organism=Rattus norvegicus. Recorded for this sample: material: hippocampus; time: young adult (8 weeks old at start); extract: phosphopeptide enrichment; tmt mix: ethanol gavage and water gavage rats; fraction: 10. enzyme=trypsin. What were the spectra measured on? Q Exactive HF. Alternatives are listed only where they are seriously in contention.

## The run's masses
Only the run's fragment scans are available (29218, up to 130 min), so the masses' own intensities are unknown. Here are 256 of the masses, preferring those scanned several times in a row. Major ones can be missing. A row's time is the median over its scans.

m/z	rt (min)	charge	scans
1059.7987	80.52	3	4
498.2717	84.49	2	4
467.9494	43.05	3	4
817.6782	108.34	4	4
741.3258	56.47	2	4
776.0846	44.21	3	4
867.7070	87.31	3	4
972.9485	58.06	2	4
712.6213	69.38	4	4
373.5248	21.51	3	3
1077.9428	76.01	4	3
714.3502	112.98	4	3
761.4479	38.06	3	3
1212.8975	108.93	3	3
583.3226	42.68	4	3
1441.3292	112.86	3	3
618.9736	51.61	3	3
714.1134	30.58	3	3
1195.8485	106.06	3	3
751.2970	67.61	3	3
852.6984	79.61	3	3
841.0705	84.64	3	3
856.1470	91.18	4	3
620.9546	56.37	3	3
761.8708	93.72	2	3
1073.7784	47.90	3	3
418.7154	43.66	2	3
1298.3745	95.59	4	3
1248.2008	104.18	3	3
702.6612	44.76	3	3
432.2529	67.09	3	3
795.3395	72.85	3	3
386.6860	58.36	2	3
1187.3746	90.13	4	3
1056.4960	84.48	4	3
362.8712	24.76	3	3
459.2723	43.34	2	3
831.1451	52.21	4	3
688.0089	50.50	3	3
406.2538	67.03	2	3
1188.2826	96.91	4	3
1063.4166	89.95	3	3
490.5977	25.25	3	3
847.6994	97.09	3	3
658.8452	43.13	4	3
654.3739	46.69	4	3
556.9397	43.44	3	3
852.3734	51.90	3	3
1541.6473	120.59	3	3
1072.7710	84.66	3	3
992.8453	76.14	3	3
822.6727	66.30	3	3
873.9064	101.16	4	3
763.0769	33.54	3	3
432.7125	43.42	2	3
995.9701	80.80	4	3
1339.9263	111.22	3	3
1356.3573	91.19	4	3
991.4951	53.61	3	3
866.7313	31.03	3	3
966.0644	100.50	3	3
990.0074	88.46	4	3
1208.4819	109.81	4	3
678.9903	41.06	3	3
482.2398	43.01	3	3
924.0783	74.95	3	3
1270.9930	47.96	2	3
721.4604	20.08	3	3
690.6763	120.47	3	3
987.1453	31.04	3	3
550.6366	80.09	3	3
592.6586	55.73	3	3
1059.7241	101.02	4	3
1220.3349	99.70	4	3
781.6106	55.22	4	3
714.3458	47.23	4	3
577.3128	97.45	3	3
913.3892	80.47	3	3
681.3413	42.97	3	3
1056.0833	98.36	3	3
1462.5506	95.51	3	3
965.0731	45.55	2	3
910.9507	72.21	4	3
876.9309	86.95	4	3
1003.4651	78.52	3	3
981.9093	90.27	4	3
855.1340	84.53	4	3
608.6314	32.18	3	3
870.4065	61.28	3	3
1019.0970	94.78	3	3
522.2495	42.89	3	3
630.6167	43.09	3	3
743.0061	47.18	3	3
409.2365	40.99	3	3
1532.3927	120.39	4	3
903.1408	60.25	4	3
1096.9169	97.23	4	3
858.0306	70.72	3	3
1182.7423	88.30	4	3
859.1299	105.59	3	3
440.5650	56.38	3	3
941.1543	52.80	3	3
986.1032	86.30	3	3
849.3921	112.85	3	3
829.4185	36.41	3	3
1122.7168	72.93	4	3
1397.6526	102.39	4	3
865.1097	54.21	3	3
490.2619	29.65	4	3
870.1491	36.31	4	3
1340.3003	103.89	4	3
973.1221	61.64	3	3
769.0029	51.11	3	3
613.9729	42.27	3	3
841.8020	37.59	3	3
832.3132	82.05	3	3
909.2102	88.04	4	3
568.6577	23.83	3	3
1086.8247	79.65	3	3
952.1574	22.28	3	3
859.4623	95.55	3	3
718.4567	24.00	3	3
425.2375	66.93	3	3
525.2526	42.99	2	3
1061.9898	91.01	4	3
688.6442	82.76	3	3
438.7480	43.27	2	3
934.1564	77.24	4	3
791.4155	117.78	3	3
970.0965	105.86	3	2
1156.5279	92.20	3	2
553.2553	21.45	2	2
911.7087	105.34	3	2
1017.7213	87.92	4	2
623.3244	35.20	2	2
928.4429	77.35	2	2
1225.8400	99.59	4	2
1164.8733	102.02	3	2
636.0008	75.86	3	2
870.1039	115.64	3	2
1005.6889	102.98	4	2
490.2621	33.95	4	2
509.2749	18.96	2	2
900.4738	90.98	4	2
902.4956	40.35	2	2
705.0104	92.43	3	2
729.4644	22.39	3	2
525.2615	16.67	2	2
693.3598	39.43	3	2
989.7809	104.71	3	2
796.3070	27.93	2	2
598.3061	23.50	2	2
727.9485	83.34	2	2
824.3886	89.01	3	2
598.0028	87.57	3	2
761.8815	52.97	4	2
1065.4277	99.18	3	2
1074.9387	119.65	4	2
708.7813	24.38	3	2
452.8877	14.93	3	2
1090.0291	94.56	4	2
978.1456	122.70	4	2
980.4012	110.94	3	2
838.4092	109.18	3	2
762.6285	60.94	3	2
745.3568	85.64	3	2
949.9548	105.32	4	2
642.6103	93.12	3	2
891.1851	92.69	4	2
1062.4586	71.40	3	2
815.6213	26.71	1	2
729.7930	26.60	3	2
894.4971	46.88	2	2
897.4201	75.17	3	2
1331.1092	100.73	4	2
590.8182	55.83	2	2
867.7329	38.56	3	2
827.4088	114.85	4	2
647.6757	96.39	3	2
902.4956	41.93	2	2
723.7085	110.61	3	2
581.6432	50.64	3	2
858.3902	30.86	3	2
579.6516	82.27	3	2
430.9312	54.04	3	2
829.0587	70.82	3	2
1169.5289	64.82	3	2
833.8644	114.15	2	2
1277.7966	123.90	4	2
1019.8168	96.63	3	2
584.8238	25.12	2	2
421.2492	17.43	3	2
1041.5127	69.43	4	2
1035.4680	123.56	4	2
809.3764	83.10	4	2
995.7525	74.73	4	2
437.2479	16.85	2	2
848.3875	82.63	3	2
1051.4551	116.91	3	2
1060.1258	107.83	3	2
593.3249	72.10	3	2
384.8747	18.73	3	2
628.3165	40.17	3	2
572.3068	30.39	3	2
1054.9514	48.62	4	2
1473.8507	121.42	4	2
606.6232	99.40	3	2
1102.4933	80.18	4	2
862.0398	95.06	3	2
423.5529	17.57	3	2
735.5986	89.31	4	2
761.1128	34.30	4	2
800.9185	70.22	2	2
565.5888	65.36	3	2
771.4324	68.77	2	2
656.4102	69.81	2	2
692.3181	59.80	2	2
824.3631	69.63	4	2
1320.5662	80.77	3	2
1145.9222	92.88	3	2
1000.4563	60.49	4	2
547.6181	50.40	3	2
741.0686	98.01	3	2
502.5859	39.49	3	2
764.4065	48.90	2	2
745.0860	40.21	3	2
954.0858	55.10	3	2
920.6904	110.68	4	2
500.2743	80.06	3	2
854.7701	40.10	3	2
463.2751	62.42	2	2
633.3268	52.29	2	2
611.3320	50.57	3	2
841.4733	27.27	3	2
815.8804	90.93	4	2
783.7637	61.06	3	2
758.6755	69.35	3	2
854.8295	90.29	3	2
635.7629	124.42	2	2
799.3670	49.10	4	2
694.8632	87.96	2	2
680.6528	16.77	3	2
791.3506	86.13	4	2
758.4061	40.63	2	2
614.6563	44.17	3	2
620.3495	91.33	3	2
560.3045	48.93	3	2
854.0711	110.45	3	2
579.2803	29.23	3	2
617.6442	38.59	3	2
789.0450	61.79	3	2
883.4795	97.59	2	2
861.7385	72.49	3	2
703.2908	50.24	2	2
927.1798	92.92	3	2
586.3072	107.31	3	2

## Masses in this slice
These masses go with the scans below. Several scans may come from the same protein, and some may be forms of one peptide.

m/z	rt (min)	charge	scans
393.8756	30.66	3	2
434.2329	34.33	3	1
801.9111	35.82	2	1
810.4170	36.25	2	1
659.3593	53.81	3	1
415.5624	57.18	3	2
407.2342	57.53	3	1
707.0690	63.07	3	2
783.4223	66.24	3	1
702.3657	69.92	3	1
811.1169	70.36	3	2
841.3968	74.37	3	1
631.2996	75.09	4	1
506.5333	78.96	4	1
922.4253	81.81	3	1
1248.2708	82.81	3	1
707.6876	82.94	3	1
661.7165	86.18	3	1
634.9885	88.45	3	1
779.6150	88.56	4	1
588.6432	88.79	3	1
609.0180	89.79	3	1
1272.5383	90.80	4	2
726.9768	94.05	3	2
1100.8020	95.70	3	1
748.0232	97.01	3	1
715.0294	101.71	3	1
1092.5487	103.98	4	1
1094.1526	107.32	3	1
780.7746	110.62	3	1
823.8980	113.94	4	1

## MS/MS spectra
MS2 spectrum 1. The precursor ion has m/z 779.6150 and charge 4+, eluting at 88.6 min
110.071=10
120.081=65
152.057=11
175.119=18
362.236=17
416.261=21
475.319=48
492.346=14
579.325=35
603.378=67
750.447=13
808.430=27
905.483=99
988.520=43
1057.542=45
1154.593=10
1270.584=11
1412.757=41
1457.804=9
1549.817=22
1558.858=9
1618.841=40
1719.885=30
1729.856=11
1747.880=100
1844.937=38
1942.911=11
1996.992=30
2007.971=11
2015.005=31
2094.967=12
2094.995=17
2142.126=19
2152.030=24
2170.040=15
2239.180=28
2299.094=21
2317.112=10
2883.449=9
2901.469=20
Best candidate: (tmtpro)-GLQFGSSFQRHS(ph)EPST(ph)PTQYGALR (possible) / (tmtpro)-GLQFGS(ph)SFQRHSEPST(ph)PTQYGALR (unlikely) / (tmtpro)-GLQFGSS(ph)FQRHSEPST(ph)PTQYGALR (unlikely) / (tmtpro)-GLQFGSSFQRHS(ph)EPS(ph)TPTQYGALR (unlikely)
Ions assigned, assuming the first: immonium H (110.071), immonium F (120.081), y1 (175.119), b1 (362.236), y4 (416.261), b2 (475.319), y5 (579.325), b3 (603.378), b4 (750.447), y7 (808.430), y8 (905.483), y9-H3PO4 (988.520), y11 (1270.584), b10 (1412.757), b11 (1549.817), b12-H3PO4 (1618.841), b13-H3PO4 (1747.880), b14-H3PO4 (1844.937), b14 (1942.911)

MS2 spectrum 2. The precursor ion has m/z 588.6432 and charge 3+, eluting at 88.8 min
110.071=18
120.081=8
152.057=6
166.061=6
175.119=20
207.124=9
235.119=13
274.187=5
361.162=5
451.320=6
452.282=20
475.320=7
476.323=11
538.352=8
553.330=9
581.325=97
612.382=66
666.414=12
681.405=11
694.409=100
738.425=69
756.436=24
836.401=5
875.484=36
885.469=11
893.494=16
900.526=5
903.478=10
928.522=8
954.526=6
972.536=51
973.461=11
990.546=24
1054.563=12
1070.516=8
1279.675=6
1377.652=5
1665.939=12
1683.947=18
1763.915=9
Best candidate: (tmtpro)-FELPHGS(ph)PQLVR (confident)
Ions assigned: immonium H (110.071), immonium F (120.081), y1 (175.119), internal PH-CO (207.124), internal PH (235.119), y2 (274.187), b1 (452.282), a2 (553.330), b2 (581.325), y5 (612.382), a3 (666.414), y6-H3PO4 (681.405), b3 (694.409), y7-H3PO4 (738.425), y7 (836.401), y8-H3PO4 (875.484), a5 (900.526), b5 (928.522), y9-H3PO4 (972.536), y8 (973.461), b7-H3PO4 (1054.563), y9 (1070.516), b9-H3PO4 (1279.675), b9 (1377.652), precursor (1763.915)

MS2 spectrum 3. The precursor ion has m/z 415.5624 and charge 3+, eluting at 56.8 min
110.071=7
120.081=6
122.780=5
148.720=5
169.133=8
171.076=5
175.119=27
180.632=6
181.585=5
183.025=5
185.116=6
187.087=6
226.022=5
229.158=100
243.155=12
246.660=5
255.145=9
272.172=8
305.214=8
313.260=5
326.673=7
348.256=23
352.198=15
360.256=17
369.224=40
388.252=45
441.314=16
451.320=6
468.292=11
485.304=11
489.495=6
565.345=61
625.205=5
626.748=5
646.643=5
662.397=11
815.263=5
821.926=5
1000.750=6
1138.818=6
Best candidate: (tmtpro)-T(ph)PPPVPPR (confident)
Ions assigned: y1 (175.119), y3++ (185.116), y2-NH3 (255.145), y2 (272.172), whole tag (305.214), y3-NH3 (352.198), y3 (369.224), y4 (468.292), b2-H3PO4 (485.304), y5 (565.345), y6 (662.397)

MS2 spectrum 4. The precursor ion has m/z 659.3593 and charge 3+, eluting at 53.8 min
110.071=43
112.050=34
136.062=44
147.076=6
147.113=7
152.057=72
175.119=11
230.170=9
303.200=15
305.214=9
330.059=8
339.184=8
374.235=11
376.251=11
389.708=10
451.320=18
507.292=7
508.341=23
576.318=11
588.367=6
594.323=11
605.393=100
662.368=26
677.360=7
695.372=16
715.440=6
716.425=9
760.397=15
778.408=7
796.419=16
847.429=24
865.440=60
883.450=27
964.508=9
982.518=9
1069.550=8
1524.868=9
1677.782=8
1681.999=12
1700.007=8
Best candidate: (tmtpro)-AMSTTSVSSSQPGK(tmtpro) (confident)
Ions assigned: y3++ (303.200), whole tag (305.214), b1 (376.251), y1 (451.320), b2 (507.292), y2 (508.341), b3-H2O (576.318), y3-NH3 (588.367), b3 (594.323), y3 (605.393), b4-H2O (677.360), b4 (695.372), y4-H2O (715.440), y4-NH3 (716.425), b5-H2O (778.408), b5 (796.419), b6-H2O (865.440), b6 (883.450), b7-H2O (964.508), b7 (982.518), b8 (1069.550)

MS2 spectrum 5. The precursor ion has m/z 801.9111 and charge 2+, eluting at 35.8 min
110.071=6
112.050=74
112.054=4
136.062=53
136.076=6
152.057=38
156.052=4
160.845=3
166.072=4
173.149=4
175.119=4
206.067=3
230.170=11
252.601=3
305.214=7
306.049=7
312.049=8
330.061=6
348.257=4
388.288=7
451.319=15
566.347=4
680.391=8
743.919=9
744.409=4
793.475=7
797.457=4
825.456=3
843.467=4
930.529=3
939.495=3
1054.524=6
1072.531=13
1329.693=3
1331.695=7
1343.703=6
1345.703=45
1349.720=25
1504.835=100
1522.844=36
Best candidate: (tmtpro)-GSGS(ph)HLNDK(tmtpro) (possible) / (tmtpro)-GS(ph)GSHLNDK(tmtpro) (unlikely)
Ions assigned, assuming the first: immonium H (110.071), whole tag (305.214), y1 (451.319), y2 (566.347), y3 (680.391), y4 (793.475), b6-H3PO4 (825.456), y5 (930.529), b7-H3PO4 (939.495), b8-H3PO4 (1054.524)

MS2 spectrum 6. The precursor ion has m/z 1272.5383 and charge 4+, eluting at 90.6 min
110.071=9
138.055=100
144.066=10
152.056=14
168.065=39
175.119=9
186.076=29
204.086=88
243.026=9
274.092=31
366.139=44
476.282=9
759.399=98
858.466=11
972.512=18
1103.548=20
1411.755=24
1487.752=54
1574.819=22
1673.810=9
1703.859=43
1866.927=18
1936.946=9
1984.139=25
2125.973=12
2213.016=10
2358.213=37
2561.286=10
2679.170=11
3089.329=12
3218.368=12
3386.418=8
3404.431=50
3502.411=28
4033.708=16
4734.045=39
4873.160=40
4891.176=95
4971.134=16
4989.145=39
Best candidate: (tmtpro)-GEK(tmtpro)EETEYEYSGS(ph)EEEDDS(ph)HGEEGEPSSIMNVPGESTLR (unlikely) / (tmtpro)-GEK(tmtpro)EETEYEYS(ph)GS(ph)EEEDDSHGEEGEPSSIMNVPGESTLR (unlikely) / (tmtpro)-GEK(tmtpro)EETEYEYS(ph)GSEEEDDS(ph)HGEEGEPSSIMNVPGESTLR (unlikely)
Ions assigned, assuming the first: immonium H (110.071), y1 (175.119), y4 (476.282), y7 (759.399), y8 (858.466), y9 (972.512), y10 (1103.548), b7 (1411.755), y14 (1487.752), b8 (1574.819), y16 (1673.810), b9 (1703.859), b10 (1866.927), y20 (2125.973), b25-H3PO4 (3502.411)

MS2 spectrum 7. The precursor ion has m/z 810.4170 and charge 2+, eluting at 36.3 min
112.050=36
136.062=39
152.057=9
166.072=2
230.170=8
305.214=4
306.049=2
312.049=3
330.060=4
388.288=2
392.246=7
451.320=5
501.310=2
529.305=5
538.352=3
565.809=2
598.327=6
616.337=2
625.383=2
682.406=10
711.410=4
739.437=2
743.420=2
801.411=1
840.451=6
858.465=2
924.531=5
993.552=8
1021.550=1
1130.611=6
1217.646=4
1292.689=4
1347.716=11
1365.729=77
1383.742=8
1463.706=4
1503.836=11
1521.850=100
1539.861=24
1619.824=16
Best candidate: (tmtpro)-SHS(ph)LEGSSK(tmtpro) (confident)
Ions assigned: whole tag (305.214), b1 (392.246), y1 (451.320), a2 (501.310), b2 (529.305), y2 (538.352), y8-H3PO4++ (565.809), b3-H3PO4 (598.327), y3 (625.383), y4 (682.406), b4-H3PO4 (711.410), precursor-H2O++ (801.411), b5-H3PO4 (840.451), y6 (924.531), y7-H3PO4 (993.552), y8-H3PO4 (1130.611), precursor (1619.824)

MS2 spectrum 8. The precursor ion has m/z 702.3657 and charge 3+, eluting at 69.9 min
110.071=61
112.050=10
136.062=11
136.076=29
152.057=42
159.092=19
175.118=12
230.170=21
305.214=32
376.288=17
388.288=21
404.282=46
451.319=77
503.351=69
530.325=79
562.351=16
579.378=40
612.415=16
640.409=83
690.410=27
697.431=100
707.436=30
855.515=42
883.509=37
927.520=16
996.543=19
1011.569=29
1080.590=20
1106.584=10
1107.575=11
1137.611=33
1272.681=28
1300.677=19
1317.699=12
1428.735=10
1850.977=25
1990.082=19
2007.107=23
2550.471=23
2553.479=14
Best candidate: (tmtpro)-VVHGWQS(ph)GYQQK(tmtpro) (confident)
Ions assigned: immonium H (110.071), immonium Y (136.076), immonium W (159.092), whole tag (305.214), a1 (376.288), b1 (404.282), y1 (451.319), b2 (503.351), y2-NH3 (562.351), y2 (579.378), a3 (612.415), b3 (640.409), y3-NH3 (690.410), b4 (697.431), y3 (707.436), a5 (855.515), b5 (883.509), y5 (927.520), y6-H3PO4 (996.543), b6 (1011.569), b7-H3PO4 (1080.590), b8-H3PO4 (1137.611), b9-H3PO4 (1300.677), b10-H3PO4 (1428.735)

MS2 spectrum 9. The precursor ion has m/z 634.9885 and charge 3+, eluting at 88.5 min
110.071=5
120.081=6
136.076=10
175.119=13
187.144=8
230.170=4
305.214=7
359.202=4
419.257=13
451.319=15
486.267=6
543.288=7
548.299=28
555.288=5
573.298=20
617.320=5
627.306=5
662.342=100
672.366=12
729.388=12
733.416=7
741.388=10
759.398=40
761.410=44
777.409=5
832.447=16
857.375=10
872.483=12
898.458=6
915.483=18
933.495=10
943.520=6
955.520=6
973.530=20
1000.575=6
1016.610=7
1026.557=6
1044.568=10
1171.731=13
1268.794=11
Best candidate: (tmtpro)-NENVATLSVSS(ph)LER (probable) / (tmtpro)-NENVATLSVS(ph)SLER (unlikely)
Ions assigned, assuming the first: y1 (175.119), whole tag (305.214), b1 (419.257), y4-H3PO4 (486.267), b2 (548.299), y5-H3PO4 (573.298), b3 (662.342), y6-H3PO4 (672.366), a4 (733.416), y7-H3PO4 (759.398), b4 (761.410), b5 (832.447), y7 (857.375), y8-H3PO4 (872.483), b6-H2O (915.483), b6 (933.495), y9-H3PO4 (973.530), y10-H3PO4 (1044.568)

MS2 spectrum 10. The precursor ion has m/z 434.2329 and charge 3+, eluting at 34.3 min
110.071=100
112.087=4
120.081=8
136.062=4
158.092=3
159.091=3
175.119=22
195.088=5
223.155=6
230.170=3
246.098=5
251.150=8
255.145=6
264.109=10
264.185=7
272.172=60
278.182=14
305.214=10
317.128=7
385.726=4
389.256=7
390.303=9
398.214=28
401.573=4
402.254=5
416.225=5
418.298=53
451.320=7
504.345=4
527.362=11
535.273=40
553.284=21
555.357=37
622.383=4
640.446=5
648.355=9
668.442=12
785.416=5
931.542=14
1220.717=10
Best candidate: (tmtpro)-LHLHGS(ph)PR (confident)
Ions assigned: immonium H (110.071), immonium R-NH3 (112.087), y1-NH3 (158.092), y1 (175.119), internal HG (195.088), internal HL-CO (223.155), internal HL (251.150), y2-NH3 (255.145), y2 (272.172), b2++ (278.182), whole tag (305.214), y5++ (317.128), a1 (390.303), y4-H3PO4 (398.214), precursor-H3PO4+++ (401.573), b1 (418.298), a2 (527.362), y5-H3PO4 (535.273), b2 (555.357), a3 (640.446), y6-H3PO4 (648.355), b3 (668.442), y7-H3PO4 (785.416), b6-H3PO4 (931.542)

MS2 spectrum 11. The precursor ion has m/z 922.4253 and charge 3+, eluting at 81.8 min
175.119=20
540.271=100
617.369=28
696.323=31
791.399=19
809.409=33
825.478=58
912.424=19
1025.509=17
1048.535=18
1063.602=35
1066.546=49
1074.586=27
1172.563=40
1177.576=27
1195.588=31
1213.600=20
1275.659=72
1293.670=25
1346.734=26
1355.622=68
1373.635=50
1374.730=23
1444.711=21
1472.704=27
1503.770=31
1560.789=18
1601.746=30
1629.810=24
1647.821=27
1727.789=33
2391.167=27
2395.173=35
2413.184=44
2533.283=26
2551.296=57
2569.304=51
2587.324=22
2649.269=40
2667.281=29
Best candidate: (tmtpro)-RSS(ph)AGSLESNVEGSIISS(ph)PHMR (possible) / (tmtpro)-RS(ph)SAGSLESNVEGSIISS(ph)PHMR (unlikely) / (tmtpro)-RSS(ph)AGSLESNVEGSIIS(ph)SPHMR (unlikely)
Ions assigned, assuming the first: y1 (175.119), y4 (540.271), b3-H3PO4 (617.369), y6-H3PO4 (696.323), y7-H3PO4 (809.409), b6-H2O (912.424), b7-H2O (1025.509), y10-H3PO4 (1066.546), b8-H3PO4 (1074.586), b8 (1172.563), y11-H3PO4 (1195.588), b10-H3PO4 (1275.659), b10-H2O (1355.622), b10 (1373.635), b11-H3PO4 (1374.730), a11 (1444.711), b11 (1472.704), b12-H3PO4 (1503.770), b13-H3PO4 (1560.789), b12 (1601.746), b14-H3PO4 (1647.821), b14-H2O (1727.789)

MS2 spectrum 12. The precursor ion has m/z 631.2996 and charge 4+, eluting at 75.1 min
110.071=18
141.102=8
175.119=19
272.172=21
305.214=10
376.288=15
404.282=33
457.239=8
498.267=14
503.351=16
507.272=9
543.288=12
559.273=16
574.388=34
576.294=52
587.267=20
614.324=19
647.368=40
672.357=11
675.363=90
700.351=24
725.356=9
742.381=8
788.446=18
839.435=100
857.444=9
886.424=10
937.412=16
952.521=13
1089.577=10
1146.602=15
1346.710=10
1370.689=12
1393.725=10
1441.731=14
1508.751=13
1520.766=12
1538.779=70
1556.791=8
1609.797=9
Best candidate: (tmtpro)-SDS(ph)VLPASHGHLPQAGS(ph)LER (probable)
Ions assigned: immonium H (110.071), y1 (175.119), whole tag (305.214), b2 (507.272), y5-H3PO4 (543.288), b3-H3PO4 (576.294), internal PASHGH (587.267), y6-H3PO4 (614.324), b4-H3PO4 (675.363), y7-H3PO4 (742.381), b5-H3PO4 (788.446), y8-H3PO4 (839.435), b5 (886.424), y8 (937.412), y9-H3PO4 (952.521), y10-H3PO4 (1089.577), y11-H3PO4 (1146.602), y13-H3PO4 (1370.689), y14-H3PO4 (1441.731), y15-H3PO4 (1538.779)

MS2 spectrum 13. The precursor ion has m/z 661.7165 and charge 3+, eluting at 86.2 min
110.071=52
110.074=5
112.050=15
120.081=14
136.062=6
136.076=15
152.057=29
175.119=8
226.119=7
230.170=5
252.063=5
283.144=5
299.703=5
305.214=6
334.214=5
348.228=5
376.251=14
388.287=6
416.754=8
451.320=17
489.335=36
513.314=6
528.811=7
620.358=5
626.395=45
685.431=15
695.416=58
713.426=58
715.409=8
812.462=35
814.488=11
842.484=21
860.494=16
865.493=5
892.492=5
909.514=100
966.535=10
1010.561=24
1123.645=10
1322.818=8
Best candidate: (tmtpro)-ALHSFITPPTTPQLR (confident)
Ions assigned: immonium H (110.071), immonium F (120.081), y1 (175.119), internal PQ (226.119), whole tag (305.214), b1 (376.251), b2 (489.335), y4 (513.314), b7-H2O++ (528.811), b3 (626.395), a4 (685.431), b4-H2O (695.416), b4 (713.426), y6 (715.409), y7 (812.462), b5-H2O (842.484), b5 (860.494), y8-NH3 (892.492), y8 (909.514), y9 (1010.561), y10 (1123.645)

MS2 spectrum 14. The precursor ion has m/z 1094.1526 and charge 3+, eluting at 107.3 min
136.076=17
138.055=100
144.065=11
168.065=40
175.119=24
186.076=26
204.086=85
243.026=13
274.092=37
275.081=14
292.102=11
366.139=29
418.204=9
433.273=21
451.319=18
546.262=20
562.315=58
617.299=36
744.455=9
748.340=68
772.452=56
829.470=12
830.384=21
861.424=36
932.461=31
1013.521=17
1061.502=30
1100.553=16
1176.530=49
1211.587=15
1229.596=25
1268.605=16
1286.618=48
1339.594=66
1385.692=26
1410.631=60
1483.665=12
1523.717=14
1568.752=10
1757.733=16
Best candidate: (tmtpro)-QEPLGS(ph)DSEGVNC(cam)LAYDEAIMAQQDR (likely) / (tmtpro)-QEPLGSDS(ph)EGVNC(cam)LAYDEAIMAQQDR (unlikely)
Ions assigned, assuming the first: immonium Y (136.076), y1 (175.119), internal NC(cam) (275.081), y3 (418.204), b1 (433.273), y4 (546.262), b2 (562.315), y5 (617.299), a4 (744.455), y6 (748.340), b4 (772.452), b5 (829.470), y7 (861.424), y8 (932.461), b7-H3PO4 (1013.521), y9 (1061.502), b8-H3PO4 (1100.553), y10 (1176.530), b9-H3PO4 (1229.596), b10-H3PO4 (1286.618), y11 (1339.594), b11-H3PO4 (1385.692), y12 (1410.631), b11 (1483.665), y13 (1523.717), b13 (1757.733)

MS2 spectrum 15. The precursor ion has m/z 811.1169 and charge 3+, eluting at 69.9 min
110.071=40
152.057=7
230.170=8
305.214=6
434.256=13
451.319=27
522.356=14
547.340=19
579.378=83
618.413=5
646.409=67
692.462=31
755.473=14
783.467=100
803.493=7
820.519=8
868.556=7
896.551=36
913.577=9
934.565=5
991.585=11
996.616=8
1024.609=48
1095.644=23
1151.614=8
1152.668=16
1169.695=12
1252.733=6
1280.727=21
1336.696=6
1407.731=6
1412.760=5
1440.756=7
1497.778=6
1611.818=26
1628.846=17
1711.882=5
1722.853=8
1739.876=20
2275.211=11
Best candidate: (tmtpro)-EIVHIQAGQC(cam)GNQIGAK(tmtpro) (possible) / (tmtpro)-EIVHLQAGQC(cam)GNQIGAK(tmtpro) (possible)
Ions assigned, assuming the first: immonium H (110.071), whole tag (305.214), b1 (434.256), y1 (451.319), y2 (522.356), b2 (547.340), y3 (579.378), a3 (618.413), b3 (646.409), y4 (692.462), a4 (755.473), b4 (783.467), y5-NH3 (803.493), y5 (820.519), a5 (868.556), b5 (896.551), y6 (934.565), y7 (991.585), a6 (996.616), b6 (1024.609), b7 (1095.644), y8 (1151.614), b8 (1152.668), a9 (1252.733), b9 (1280.727), y10 (1336.696), y11 (1407.731), a10 (1412.760), b10 (1440.756), b11 (1497.778), b12 (1611.818), a13 (1711.882), b13-NH3 (1722.853), b13 (1739.876)

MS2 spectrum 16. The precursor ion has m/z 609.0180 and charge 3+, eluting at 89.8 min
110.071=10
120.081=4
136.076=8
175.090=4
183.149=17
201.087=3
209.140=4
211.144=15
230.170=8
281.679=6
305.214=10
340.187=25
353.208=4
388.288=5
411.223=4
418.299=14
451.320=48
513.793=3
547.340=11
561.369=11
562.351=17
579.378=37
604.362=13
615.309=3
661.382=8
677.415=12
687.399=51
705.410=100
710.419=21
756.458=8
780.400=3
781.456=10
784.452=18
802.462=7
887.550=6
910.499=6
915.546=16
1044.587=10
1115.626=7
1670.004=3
Best candidate: (tmtpro)-IEGTPLEAMQK(tmtpro) (confident)
Ions assigned: internal PL-CO (183.149), internal EA (201.087), internal PL (211.144), y2-NH3++ (281.679), whole tag (305.214), internal PLE (340.187), internal PLEA (411.223), b1 (418.299), y1 (451.320), b2 (547.340), y2-H2O (561.369), y2-NH3 (562.351), y2 (579.378), b3 (604.362), a4 (677.415), b4-H2O (687.399), b4 (705.410), y3 (710.419), y4 (781.456), b5-H2O (784.452), b5 (802.462), a6 (887.550), y5 (910.499), b6 (915.546), b7 (1044.587), b8 (1115.626)

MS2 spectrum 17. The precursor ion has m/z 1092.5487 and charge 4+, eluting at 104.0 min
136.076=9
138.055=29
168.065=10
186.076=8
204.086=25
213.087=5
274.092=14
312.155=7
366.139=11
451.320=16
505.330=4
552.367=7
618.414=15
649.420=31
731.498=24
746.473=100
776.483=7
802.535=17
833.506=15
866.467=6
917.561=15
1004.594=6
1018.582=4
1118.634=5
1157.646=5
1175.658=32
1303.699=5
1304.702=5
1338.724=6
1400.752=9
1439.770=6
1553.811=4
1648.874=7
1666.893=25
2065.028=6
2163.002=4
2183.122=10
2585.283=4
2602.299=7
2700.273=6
Best candidate: (tmtpro)-SLLLADSNGYTNLPDVVQPSHS(ph)PTENSQGQSPPTK(tmtpro) (likely) / (tmtpro)-SLLLADSNGYTNLPDVVQPS(ph)HSPTENSQGQSPPTK(tmtpro) (unlikely) / (tmtpro)-SLLLADSNGYTNLPDVVQPSHSPTENS(ph)QGQSPPTK(tmtpro) (unlikely) / (tmtpro)-SLLLADSNGYTNLPDVVQPSHSPT(ph)ENSQGQSPPTK(tmtpro) (unlikely)
Ions assigned, assuming the first: immonium Y (136.076), internal PD (213.087), internal PDV (312.155), y1 (451.320), b2 (505.330), y2 (552.367), b3 (618.414), y3 (649.420), b4 (731.498), y4 (746.473), b5 (802.535), y5 (833.506), b6 (917.561), b7 (1004.594), y7 (1018.582), b8 (1118.634), b9-H2O (1157.646), b9 (1175.658), b10 (1338.724), b11 (1439.770), b12 (1553.811), b13-H2O (1648.874), b13 (1666.893), y17-H3PO4 (2065.028), y17 (2163.002)

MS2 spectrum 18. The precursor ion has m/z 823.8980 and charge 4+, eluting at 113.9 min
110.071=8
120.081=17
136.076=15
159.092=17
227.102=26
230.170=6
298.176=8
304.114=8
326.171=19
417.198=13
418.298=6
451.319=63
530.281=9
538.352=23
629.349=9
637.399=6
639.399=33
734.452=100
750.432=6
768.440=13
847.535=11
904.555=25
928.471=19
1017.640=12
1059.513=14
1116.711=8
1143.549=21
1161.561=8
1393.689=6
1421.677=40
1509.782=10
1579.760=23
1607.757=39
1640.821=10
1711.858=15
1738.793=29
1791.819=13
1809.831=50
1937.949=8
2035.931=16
Best candidate: (tmtpro)-RDSFIGT(ph)PYWMAPEVVMC(cam)ETSK(tmtpro) (likely) / (tmtpro)-RDS(ph)FIGTPYWMAPEVVMC(cam)ETSK(tmtpro) (unlikely)
Ions assigned, assuming the first: immonium F (120.081), immonium Y (136.076), immonium W (159.092), internal PE (227.102), internal PEV (326.171), y1 (451.319), y2 (538.352), y3 (639.399), y4-H2O (750.432), y4 (768.440), y5 (928.471), y6 (1059.513), b7-H2O (1143.549), b7 (1161.561), a9 (1393.689), b9 (1421.677), b10-H3PO4 (1509.782), a10 (1579.760), b10 (1607.757), b11-H3PO4 (1640.821), b12-H3PO4 (1711.858), b11 (1738.793), b12-H2O (1791.819), b12 (1809.831), b14-H3PO4 (1937.949), b14 (2035.931)

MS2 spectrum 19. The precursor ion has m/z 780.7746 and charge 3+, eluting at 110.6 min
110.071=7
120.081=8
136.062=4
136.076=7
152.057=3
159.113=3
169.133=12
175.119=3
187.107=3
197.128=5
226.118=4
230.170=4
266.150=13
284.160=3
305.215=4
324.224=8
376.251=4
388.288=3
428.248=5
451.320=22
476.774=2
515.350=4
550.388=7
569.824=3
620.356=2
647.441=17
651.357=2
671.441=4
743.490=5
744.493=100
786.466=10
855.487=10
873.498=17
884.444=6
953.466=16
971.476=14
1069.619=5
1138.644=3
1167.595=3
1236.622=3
Best candidate: (tmtpro)-ALS(ph)LDSPVSVGSVPPVK(tmtpro) (confident)
Ions assigned: internal VS-CO (159.113), internal PV-CO (169.133), internal VS (187.107), internal PV (197.128), internal SPV-H2O (266.150), internal SPV (284.160), whole tag (305.215), y3++ (324.224), b1 (376.251), y1 (451.320), y2 (550.388), y3 (647.441), b4-H3PO4 (671.441), y4 (744.493), b6-H3PO4 (873.498), b5 (884.444), b6-H2O (953.466), b6 (971.476), b8-H3PO4 (1069.619), b8 (1167.595), b9-H2O (1236.622)

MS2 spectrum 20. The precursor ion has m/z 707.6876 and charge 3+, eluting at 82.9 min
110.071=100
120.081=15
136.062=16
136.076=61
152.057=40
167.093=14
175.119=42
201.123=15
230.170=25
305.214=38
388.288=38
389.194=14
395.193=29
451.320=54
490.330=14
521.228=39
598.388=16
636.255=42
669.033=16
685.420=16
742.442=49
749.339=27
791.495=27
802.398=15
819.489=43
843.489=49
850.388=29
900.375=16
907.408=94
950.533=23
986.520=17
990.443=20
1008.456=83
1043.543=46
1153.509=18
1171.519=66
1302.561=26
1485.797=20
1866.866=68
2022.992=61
Best candidate: K(tmtpro)GTDIMYTGTLDC(cam)WR (probable)
Ions assigned: immonium Y (136.076), y1 (175.119), whole tag (305.214), b2 (490.330), y3 (521.228), y4 (636.255), y5 (749.339), a5 (791.495), b5 (819.489), y6 (850.388), y7 (907.408), b6 (950.533), y8-H2O (990.443), y8 (1008.456), y9-H2O (1153.509), y9 (1171.519), y10 (1302.561), b11 (1485.797)

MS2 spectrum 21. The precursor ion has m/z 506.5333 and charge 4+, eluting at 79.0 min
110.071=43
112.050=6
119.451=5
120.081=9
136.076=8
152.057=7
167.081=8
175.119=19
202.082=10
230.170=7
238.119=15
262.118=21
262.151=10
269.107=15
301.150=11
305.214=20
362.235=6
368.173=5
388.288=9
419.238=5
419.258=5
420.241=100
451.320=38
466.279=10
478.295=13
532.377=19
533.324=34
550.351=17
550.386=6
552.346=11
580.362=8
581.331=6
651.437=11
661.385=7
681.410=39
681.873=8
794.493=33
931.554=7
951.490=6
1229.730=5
Best candidate: (tmtpro)-DLQSNVMHLTEK(tmtpro) (confident)
Ions assigned: immonium H (110.071), internal SN (202.082), internal MH (269.107), internal SNV (301.150), whole tag (305.214), internal VMH (368.173), b1 (420.241), y1 (451.320), y5++ (466.279), b2 (533.324), y2 (580.362), y7++ (581.331), b3 (661.385), y3 (681.410), y9++ (681.873), y4 (794.493), y5 (931.554)

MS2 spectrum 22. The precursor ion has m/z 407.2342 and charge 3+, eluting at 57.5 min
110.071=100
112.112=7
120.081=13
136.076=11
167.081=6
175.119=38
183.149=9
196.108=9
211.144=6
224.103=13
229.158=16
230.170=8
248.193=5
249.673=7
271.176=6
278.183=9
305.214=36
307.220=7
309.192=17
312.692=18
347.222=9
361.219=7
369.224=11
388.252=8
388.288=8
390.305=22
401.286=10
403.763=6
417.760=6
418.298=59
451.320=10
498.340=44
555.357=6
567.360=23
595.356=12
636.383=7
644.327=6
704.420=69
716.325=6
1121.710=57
Best candidate: (tmtpro)-IHS(ph)PIIR (possible) / (tmtpro)-LHS(ph)PLIR (possible)
Ions assigned, assuming the first: immonium H (110.071), y1 (175.119), internal PI-CO (183.149), internal PI (211.144), y4++ (249.673), y2-NH3 (271.176), b2++ (278.183), whole tag (305.214), b3-H3PO4++ (312.692), b4-H3PO4++ (361.219), a1 (390.305), y3 (401.286), b5-H3PO4++ (417.760), b1 (418.298), y4 (498.340), b2 (555.357), y5-H3PO4 (567.360), y6-H3PO4 (704.420)

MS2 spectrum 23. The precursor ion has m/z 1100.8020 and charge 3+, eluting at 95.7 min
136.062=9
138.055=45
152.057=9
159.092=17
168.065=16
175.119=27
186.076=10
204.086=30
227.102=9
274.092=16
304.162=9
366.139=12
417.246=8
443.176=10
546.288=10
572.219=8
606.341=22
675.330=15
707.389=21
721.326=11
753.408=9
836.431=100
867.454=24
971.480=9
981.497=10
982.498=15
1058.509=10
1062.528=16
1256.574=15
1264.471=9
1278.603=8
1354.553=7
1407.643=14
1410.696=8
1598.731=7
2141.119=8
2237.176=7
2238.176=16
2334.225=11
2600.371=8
Best candidate: (tmtpro)-ATTEEPETDEVDQVS(ph)ESNS(ph)IEELER (probable) / (tmtpro)-ATTEEPETDEVDQVS(ph)ES(ph)NSIEELER (unlikely)
Ions assigned, assuming the first: y1 (175.119), internal EP (227.102), y2 (304.162), y3 (417.246), internal PETD (443.176), y4 (546.288), internal PETDE (572.219), y5 (675.330), b4 (707.389), b5 (836.431), y8-H3PO4 (971.480), y9-H3PO4 (1058.509), b7 (1062.528), b9 (1278.603), y11-H3PO4 (1354.553), b10 (1407.643)

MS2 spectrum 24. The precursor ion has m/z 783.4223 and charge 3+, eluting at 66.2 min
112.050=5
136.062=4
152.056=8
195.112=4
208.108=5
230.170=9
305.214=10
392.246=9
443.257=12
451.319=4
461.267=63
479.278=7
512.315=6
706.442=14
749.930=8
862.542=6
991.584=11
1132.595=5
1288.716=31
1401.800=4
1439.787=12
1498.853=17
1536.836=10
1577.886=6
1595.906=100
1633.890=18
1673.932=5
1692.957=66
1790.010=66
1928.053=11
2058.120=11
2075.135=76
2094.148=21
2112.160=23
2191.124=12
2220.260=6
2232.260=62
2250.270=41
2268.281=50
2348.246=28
Best candidate: (tmtpro)-SS(ph)PPPPLPAEERPGTK(tmtpro) (confident)
Ions assigned: internal PP (195.112), whole tag (305.214), b1 (392.246), y1 (451.319), b2-H3PO4 (461.267), y4 (706.442), y11++ (749.930), y5 (862.542), y6 (991.584), y9 (1288.716), y10 (1401.800), y11 (1498.853), y12-H2O (1577.886), y12 (1595.906), y13 (1692.957), y14 (1790.010), precursor (2348.246)

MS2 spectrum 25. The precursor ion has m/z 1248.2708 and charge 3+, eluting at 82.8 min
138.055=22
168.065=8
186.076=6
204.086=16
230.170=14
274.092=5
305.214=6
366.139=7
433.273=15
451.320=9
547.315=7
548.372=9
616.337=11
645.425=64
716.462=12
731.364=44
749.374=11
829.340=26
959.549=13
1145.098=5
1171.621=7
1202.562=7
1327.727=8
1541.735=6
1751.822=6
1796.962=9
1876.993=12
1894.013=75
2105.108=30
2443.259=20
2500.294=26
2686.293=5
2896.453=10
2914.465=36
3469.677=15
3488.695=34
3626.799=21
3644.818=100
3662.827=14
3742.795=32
Best candidate: (tmtpro)-QNS(ph)DPTSEGPGPSPNPPSWVRPDNEAPPK(tmtpro) (probable)
Ions assigned: whole tag (305.214), b1 (433.273), y1 (451.320), b2 (547.315), y2 (548.372), b3-H3PO4 (616.337), y3 (645.425), y4 (716.462), b4-H3PO4 (731.364), b4 (829.340), y6 (959.549), y18++ (1145.098), y8 (1171.621), b9-H3PO4 (1202.562), y9 (1327.727), b15-H3PO4 (1751.822), y13 (1796.962), y14-NH3 (1876.993), y14 (1894.013), y16 (2105.108), y20 (2443.259), y21 (2500.294), b23-H3PO4 (2686.293), y25-H2O (2896.453), y25 (2914.465), precursor (3742.795)

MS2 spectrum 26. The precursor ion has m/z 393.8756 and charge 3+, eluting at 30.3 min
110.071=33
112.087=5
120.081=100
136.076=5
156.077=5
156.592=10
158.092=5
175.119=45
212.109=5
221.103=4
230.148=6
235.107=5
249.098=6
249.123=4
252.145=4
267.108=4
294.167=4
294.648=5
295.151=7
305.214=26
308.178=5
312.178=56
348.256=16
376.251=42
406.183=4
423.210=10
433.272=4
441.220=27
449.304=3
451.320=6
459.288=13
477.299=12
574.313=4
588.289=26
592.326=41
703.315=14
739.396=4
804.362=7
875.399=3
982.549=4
Best candidate: (tmtpro)-ATDFEHR (confident)
Ions assigned: immonium H (110.071), immonium R-NH3 (112.087), immonium F (120.081), y2++ (156.592), y1-NH3 (158.092), y1 (175.119), y3-H2O++ (212.109), internal EH-H2O (249.098), internal EH (267.108), y2-H2O (294.167), y4++ (294.648), y2-NH3 (295.151), whole tag (305.214), y2 (312.178), a1 (348.256), b1 (376.251), y3-H2O (423.210), y3 (441.220), a2 (449.304), b2-H2O (459.288), b2 (477.299), b3-H2O (574.313), y4 (588.289), b3 (592.326), y5 (703.315), b4 (739.396), y6 (804.362)

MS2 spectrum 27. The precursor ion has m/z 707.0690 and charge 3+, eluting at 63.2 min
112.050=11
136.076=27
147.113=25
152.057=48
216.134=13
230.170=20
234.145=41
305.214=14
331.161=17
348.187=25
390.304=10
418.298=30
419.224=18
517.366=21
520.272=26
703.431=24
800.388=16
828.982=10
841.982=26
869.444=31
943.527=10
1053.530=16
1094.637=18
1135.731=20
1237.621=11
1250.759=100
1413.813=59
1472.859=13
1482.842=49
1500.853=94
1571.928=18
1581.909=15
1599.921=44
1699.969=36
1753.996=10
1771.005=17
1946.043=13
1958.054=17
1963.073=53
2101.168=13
Best candidate: unassigned

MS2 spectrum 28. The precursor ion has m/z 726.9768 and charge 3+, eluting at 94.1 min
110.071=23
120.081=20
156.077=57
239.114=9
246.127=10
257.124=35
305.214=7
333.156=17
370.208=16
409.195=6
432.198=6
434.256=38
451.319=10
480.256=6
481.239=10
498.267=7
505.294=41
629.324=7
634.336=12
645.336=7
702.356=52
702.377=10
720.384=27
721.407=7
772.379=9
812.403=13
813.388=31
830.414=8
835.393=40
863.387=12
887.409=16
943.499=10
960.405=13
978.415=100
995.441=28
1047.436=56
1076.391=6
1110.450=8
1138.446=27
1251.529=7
Best candidate: (tmtpro)-EAES(ph)C(cam)DC(cam)LQGFQLTH (confident)
Ions assigned: immonium H (110.071), immonium F (120.081), y1 (156.077), y2-H2O (239.114), y2 (257.124), whole tag (305.214), internal QGF (333.156), y3 (370.208), b1 (434.256), y4-H2O (480.256), y4-NH3 (481.239), y4 (498.267), b2 (505.294), b3 (634.336), y5 (645.336), y6 (702.356), y7-H2O (812.403), y7-NH3 (813.388), y7 (830.414), b5-H3PO4 (863.387), y8 (943.499), b6-H3PO4 (978.415), b6 (1076.391), b7-H3PO4 (1138.446), b8-H3PO4 (1251.529)

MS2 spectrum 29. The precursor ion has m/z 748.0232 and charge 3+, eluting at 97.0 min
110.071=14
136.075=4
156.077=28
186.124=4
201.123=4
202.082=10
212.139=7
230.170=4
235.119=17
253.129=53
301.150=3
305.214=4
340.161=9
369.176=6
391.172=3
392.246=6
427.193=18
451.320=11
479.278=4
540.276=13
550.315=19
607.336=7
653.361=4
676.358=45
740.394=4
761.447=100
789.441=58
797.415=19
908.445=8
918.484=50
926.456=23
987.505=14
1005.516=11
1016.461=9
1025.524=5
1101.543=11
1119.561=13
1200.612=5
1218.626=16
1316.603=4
Best candidate: (tmtpro)-SSAGS(ph)LESNVEGSIISSPH (confident)
Ions assigned: immonium H (110.071), y1 (156.077), internal SI (201.123), internal SN (202.082), y2-H2O (235.119), y2 (253.129), internal SNV (301.150), whole tag (305.214), y3 (340.161), b1 (392.246), y4 (427.193), b2 (479.278), y5 (540.276), b3 (550.315), b4 (607.336), y6 (653.361), b5-H3PO4 (676.358), y7 (740.394), b6-H3PO4 (789.441), y8 (797.415), y9-H2O (908.445), b7-H3PO4 (918.484), y9 (926.456), b8-H3PO4 (1005.516), b7 (1016.461), y10 (1025.524), b9-H3PO4 (1119.561), b10-H3PO4 (1218.626), b10 (1316.603)

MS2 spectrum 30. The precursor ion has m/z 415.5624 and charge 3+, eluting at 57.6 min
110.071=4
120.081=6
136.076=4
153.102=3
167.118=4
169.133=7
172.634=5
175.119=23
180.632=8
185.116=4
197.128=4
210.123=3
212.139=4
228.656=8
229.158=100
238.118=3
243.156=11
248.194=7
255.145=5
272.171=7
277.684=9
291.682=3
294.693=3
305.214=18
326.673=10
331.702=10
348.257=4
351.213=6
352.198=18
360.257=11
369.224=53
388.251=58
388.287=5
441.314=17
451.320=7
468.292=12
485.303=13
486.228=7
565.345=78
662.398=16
Same precursor as scan 3. Recurring here: scan 3's y1, y2, y3, y3++, y4, y5 and y6.
Best candidate: (tmtpro)-T(ph)PPPVPPR (confident)
Ions assigned: internal PV-CO (169.133), y1 (175.119), y3++ (185.116), internal PV (197.128), y2-NH3 (255.145), y2 (272.171), whole tag (305.214), y6++ (331.702), y3-H2O (351.213), y3-NH3 (352.198), y3 (369.224), y4 (468.292), b2-H3PO4 (485.303), b1 (486.228), y5 (565.345), y6 (662.398)

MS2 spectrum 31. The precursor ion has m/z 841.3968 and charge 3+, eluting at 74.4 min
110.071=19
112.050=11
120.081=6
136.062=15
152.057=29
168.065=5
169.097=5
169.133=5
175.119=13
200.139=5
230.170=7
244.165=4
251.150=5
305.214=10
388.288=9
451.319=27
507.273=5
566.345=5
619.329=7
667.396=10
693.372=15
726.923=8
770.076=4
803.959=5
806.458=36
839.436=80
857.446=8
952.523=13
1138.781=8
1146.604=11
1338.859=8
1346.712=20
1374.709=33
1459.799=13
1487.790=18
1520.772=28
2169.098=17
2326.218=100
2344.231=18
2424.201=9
Best candidate: (tmtpro)-SDSVLPAS(ph)HGHLPQAGS(ph)LER (probable)
Ions assigned: immonium H (110.071), y1 (175.119), whole tag (305.214), b2 (507.273), b10-H3PO4++ (619.329), b4 (693.372), b5 (806.458), y8-H3PO4 (839.436), y9-H3PO4 (952.523), y11-H3PO4 (1146.604), b11-H3PO4 (1374.709), b12-H3PO4 (1487.790)

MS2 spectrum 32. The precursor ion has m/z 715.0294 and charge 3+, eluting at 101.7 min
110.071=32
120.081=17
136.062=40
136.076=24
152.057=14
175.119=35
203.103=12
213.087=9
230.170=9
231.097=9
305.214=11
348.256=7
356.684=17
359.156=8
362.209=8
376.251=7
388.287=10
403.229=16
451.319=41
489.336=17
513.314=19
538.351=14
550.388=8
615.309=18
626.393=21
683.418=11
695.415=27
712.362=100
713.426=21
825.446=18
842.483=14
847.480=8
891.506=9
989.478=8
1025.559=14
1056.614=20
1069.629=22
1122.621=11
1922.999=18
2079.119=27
Against scan 13, the neutral mass is about 159.94 Da heavier. Shared peaks include scan 13's b1, b2, b3, b4, y1 and y4.
Best candidate: (tmtpro)-ALHSFIT(ph)PPTT(ph)PQLR (likely) / (tmtpro)-ALHSFIT(ph)PPT(ph)TPQLR (unlikely)
Ions assigned, assuming the first: immonium H (110.071), immonium F (120.081), y1 (175.119), whole tag (305.214), a1 (348.256), b1 (376.251), b2 (489.336), y4 (513.314), b3 (626.393), b4-H2O (695.415), b4 (713.426), b5-H2O (842.483), y8-H3PO4 (891.506), y8 (989.478), b7-H3PO4 (1056.614)

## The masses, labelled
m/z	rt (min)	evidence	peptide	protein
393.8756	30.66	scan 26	(tmtpro)-ATDFEHR	Pfkp
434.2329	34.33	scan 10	(tmtpro)-LHLHGS(ph)PR	Adgrb1
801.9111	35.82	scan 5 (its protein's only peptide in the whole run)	(tmtpro)-GSGS(ph)HLNDK(tmtpro) (site uncertain)	Bsg (rests on one peptide)
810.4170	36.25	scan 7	(tmtpro)-SHS(ph)LEGSSK(tmtpro)	Dlgap2
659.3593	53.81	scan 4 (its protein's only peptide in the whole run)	(tmtpro)-AMSTTSVSSSQPGK(tmtpro)	Dbnl (rests on one peptide)
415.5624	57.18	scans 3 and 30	(tmtpro)-T(ph)PPPVPPR	Dlgap2 (or a close relative)
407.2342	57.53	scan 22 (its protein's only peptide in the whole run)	(tmtpro)-IHS(ph)PIIR (I or L uncertain)	Strbp (rests on one peptide)
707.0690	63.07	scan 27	unlabelled	-
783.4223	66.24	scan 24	(tmtpro)-SS(ph)PPPPLPAEERPGTK(tmtpro)	Cic
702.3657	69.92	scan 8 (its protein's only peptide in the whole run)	(tmtpro)-VVHGWQS(ph)GYQQK(tmtpro)	Smim29 (rests on one peptide)
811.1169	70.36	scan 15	(tmtpro)-EIVHIQAGQC(cam)GNQIGAK(tmtpro) (I or L uncertain)	Tubb4b (or a close relative)
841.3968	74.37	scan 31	(tmtpro)-SDSVLPAS(ph)HGHLPQAGS(ph)LER	Mink1
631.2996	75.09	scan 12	(tmtpro)-SDS(ph)VLPASHGHLPQAGS(ph)LER	Mink1
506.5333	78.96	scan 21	(tmtpro)-DLQSNVMHLTEK(tmtpro)	Pfkp
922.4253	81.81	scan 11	(tmtpro)-RSS(ph)AGSLESNVEGSIISS(ph)PHMR (site uncertain)	Iqsec1
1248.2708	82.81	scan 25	(tmtpro)-QNS(ph)DPTSEGPGPSPNPPSWVRPDNEAPPK(tmtpro)	Mink1
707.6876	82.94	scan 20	K(tmtpro)GTDIMYTGTLDC(cam)WR	Slc25a5
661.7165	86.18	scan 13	(tmtpro)-ALHSFITPPTTPQLR	Ksr1
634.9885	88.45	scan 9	(tmtpro)-NENVATLSVSS(ph)LER (site uncertain)	Adgrb1
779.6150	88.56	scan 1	(tmtpro)-GLQFGSSFQRHS(ph)EPST(ph)PTQYGALR (site uncertain)	Dlgap2
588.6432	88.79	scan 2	(tmtpro)-FELPHGS(ph)PQLVR	Ksr1
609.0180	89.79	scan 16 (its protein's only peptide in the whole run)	(tmtpro)-IEGTPLEAMQK(tmtpro)	Ndufb3 (rests on one peptide)
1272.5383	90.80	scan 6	(tmtpro)-GEK(tmtpro)EETEYEYSGS(ph)EEEDDS(ph)HGEEGEPSSIMNVPGESTLR (site uncertain)	Mink1
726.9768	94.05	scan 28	(tmtpro)-EAES(ph)C(cam)DC(cam)LQGFQLTH	Tubb4b (or a close relative)
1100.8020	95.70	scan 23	(tmtpro)-ATTEEPETDEVDQVS(ph)ESNS(ph)IEELER (site uncertain)	Slk
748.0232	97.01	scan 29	(tmtpro)-SSAGS(ph)LESNVEGSIISSPH	Iqsec1
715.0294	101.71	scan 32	(tmtpro)-ALHSFIT(ph)PPTT(ph)PQLR (uncertain)	Ksr1, if the peptide is right
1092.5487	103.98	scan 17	(tmtpro)-SLLLADSNGYTNLPDVVQPSHS(ph)PTENSQGQSPPTK(tmtpro) (site uncertain)	Mink1
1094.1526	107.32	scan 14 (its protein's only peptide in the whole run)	(tmtpro)-QEPLGS(ph)DSEGVNC(cam)LAYDEAIMAQQDR (site uncertain)	Otub1 (rests on one peptide)
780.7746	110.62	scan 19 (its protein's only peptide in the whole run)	(tmtpro)-ALS(ph)LDSPVSVGSVPPVK(tmtpro)	Ncoa3 (rests on one peptide)
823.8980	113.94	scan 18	(tmtpro)-RDSFIGT(ph)PYWMAPEVVMC(cam)ETSK(tmtpro) (site uncertain)	Slk

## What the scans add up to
- Scans 1, 3, 7 and 30: 3 peptides of Disks large-associated protein 2 (Dlgap2, P97837). These scans cover residues 246-254, 616-623 and 800-823 of its 1059 residues. 1 of the peptides could also come from a close relative.
- Scans 2 and 13: 2 peptides of Kinase suppressor of ras 1 (Ksr1, A0A8I6AAT0). These scans cover residues 252-266 and 316-327 of its 915 residues. Scan 32 may belong here too.
- Scans 6, 12, 17, 25 and 31: 4 peptides of Misshapen-like kinase 1 (Mink1, F1LP90). These scans cover residues 314-352, 641-669, 749-768 and 901-935 of its 1336 residues.
- Scans 9 and 10: 2 peptides of Adhesion G protein-coupled receptor B1 (Adgrb1, C0HL12). These scans cover residues 1280-1287 and 1452-1465 of its 1577 residues.
- Scans 11 and 29: 2 peptides of IQ motif and Sec7 domain ArfGEF 1 (Iqsec1, A0ABK0LQ16). These scans cover residues 966-987 of its 1143 residues.
- Scans 15 and 28: 2 peptides of Tubulin beta-4B chain (Tubb4b, Q6P9T8). These scans cover residues 3-19 and 123-137 of its 445 residues. Each could also come from a close relative.
- Scans 18 and 23: 2 peptides of non-specific serine/threonine protein kinase (Slk, A6JHQ8). These scans cover residues 187-208 and 631-655 of its 1234 residues.
- Scans 21 and 26: 2 peptides of ATP-dependent 6-phosphofructokinase, platelet type (Pfkp, P47860). These scans cover residues 614-625 and 738-744 of its 788 residues.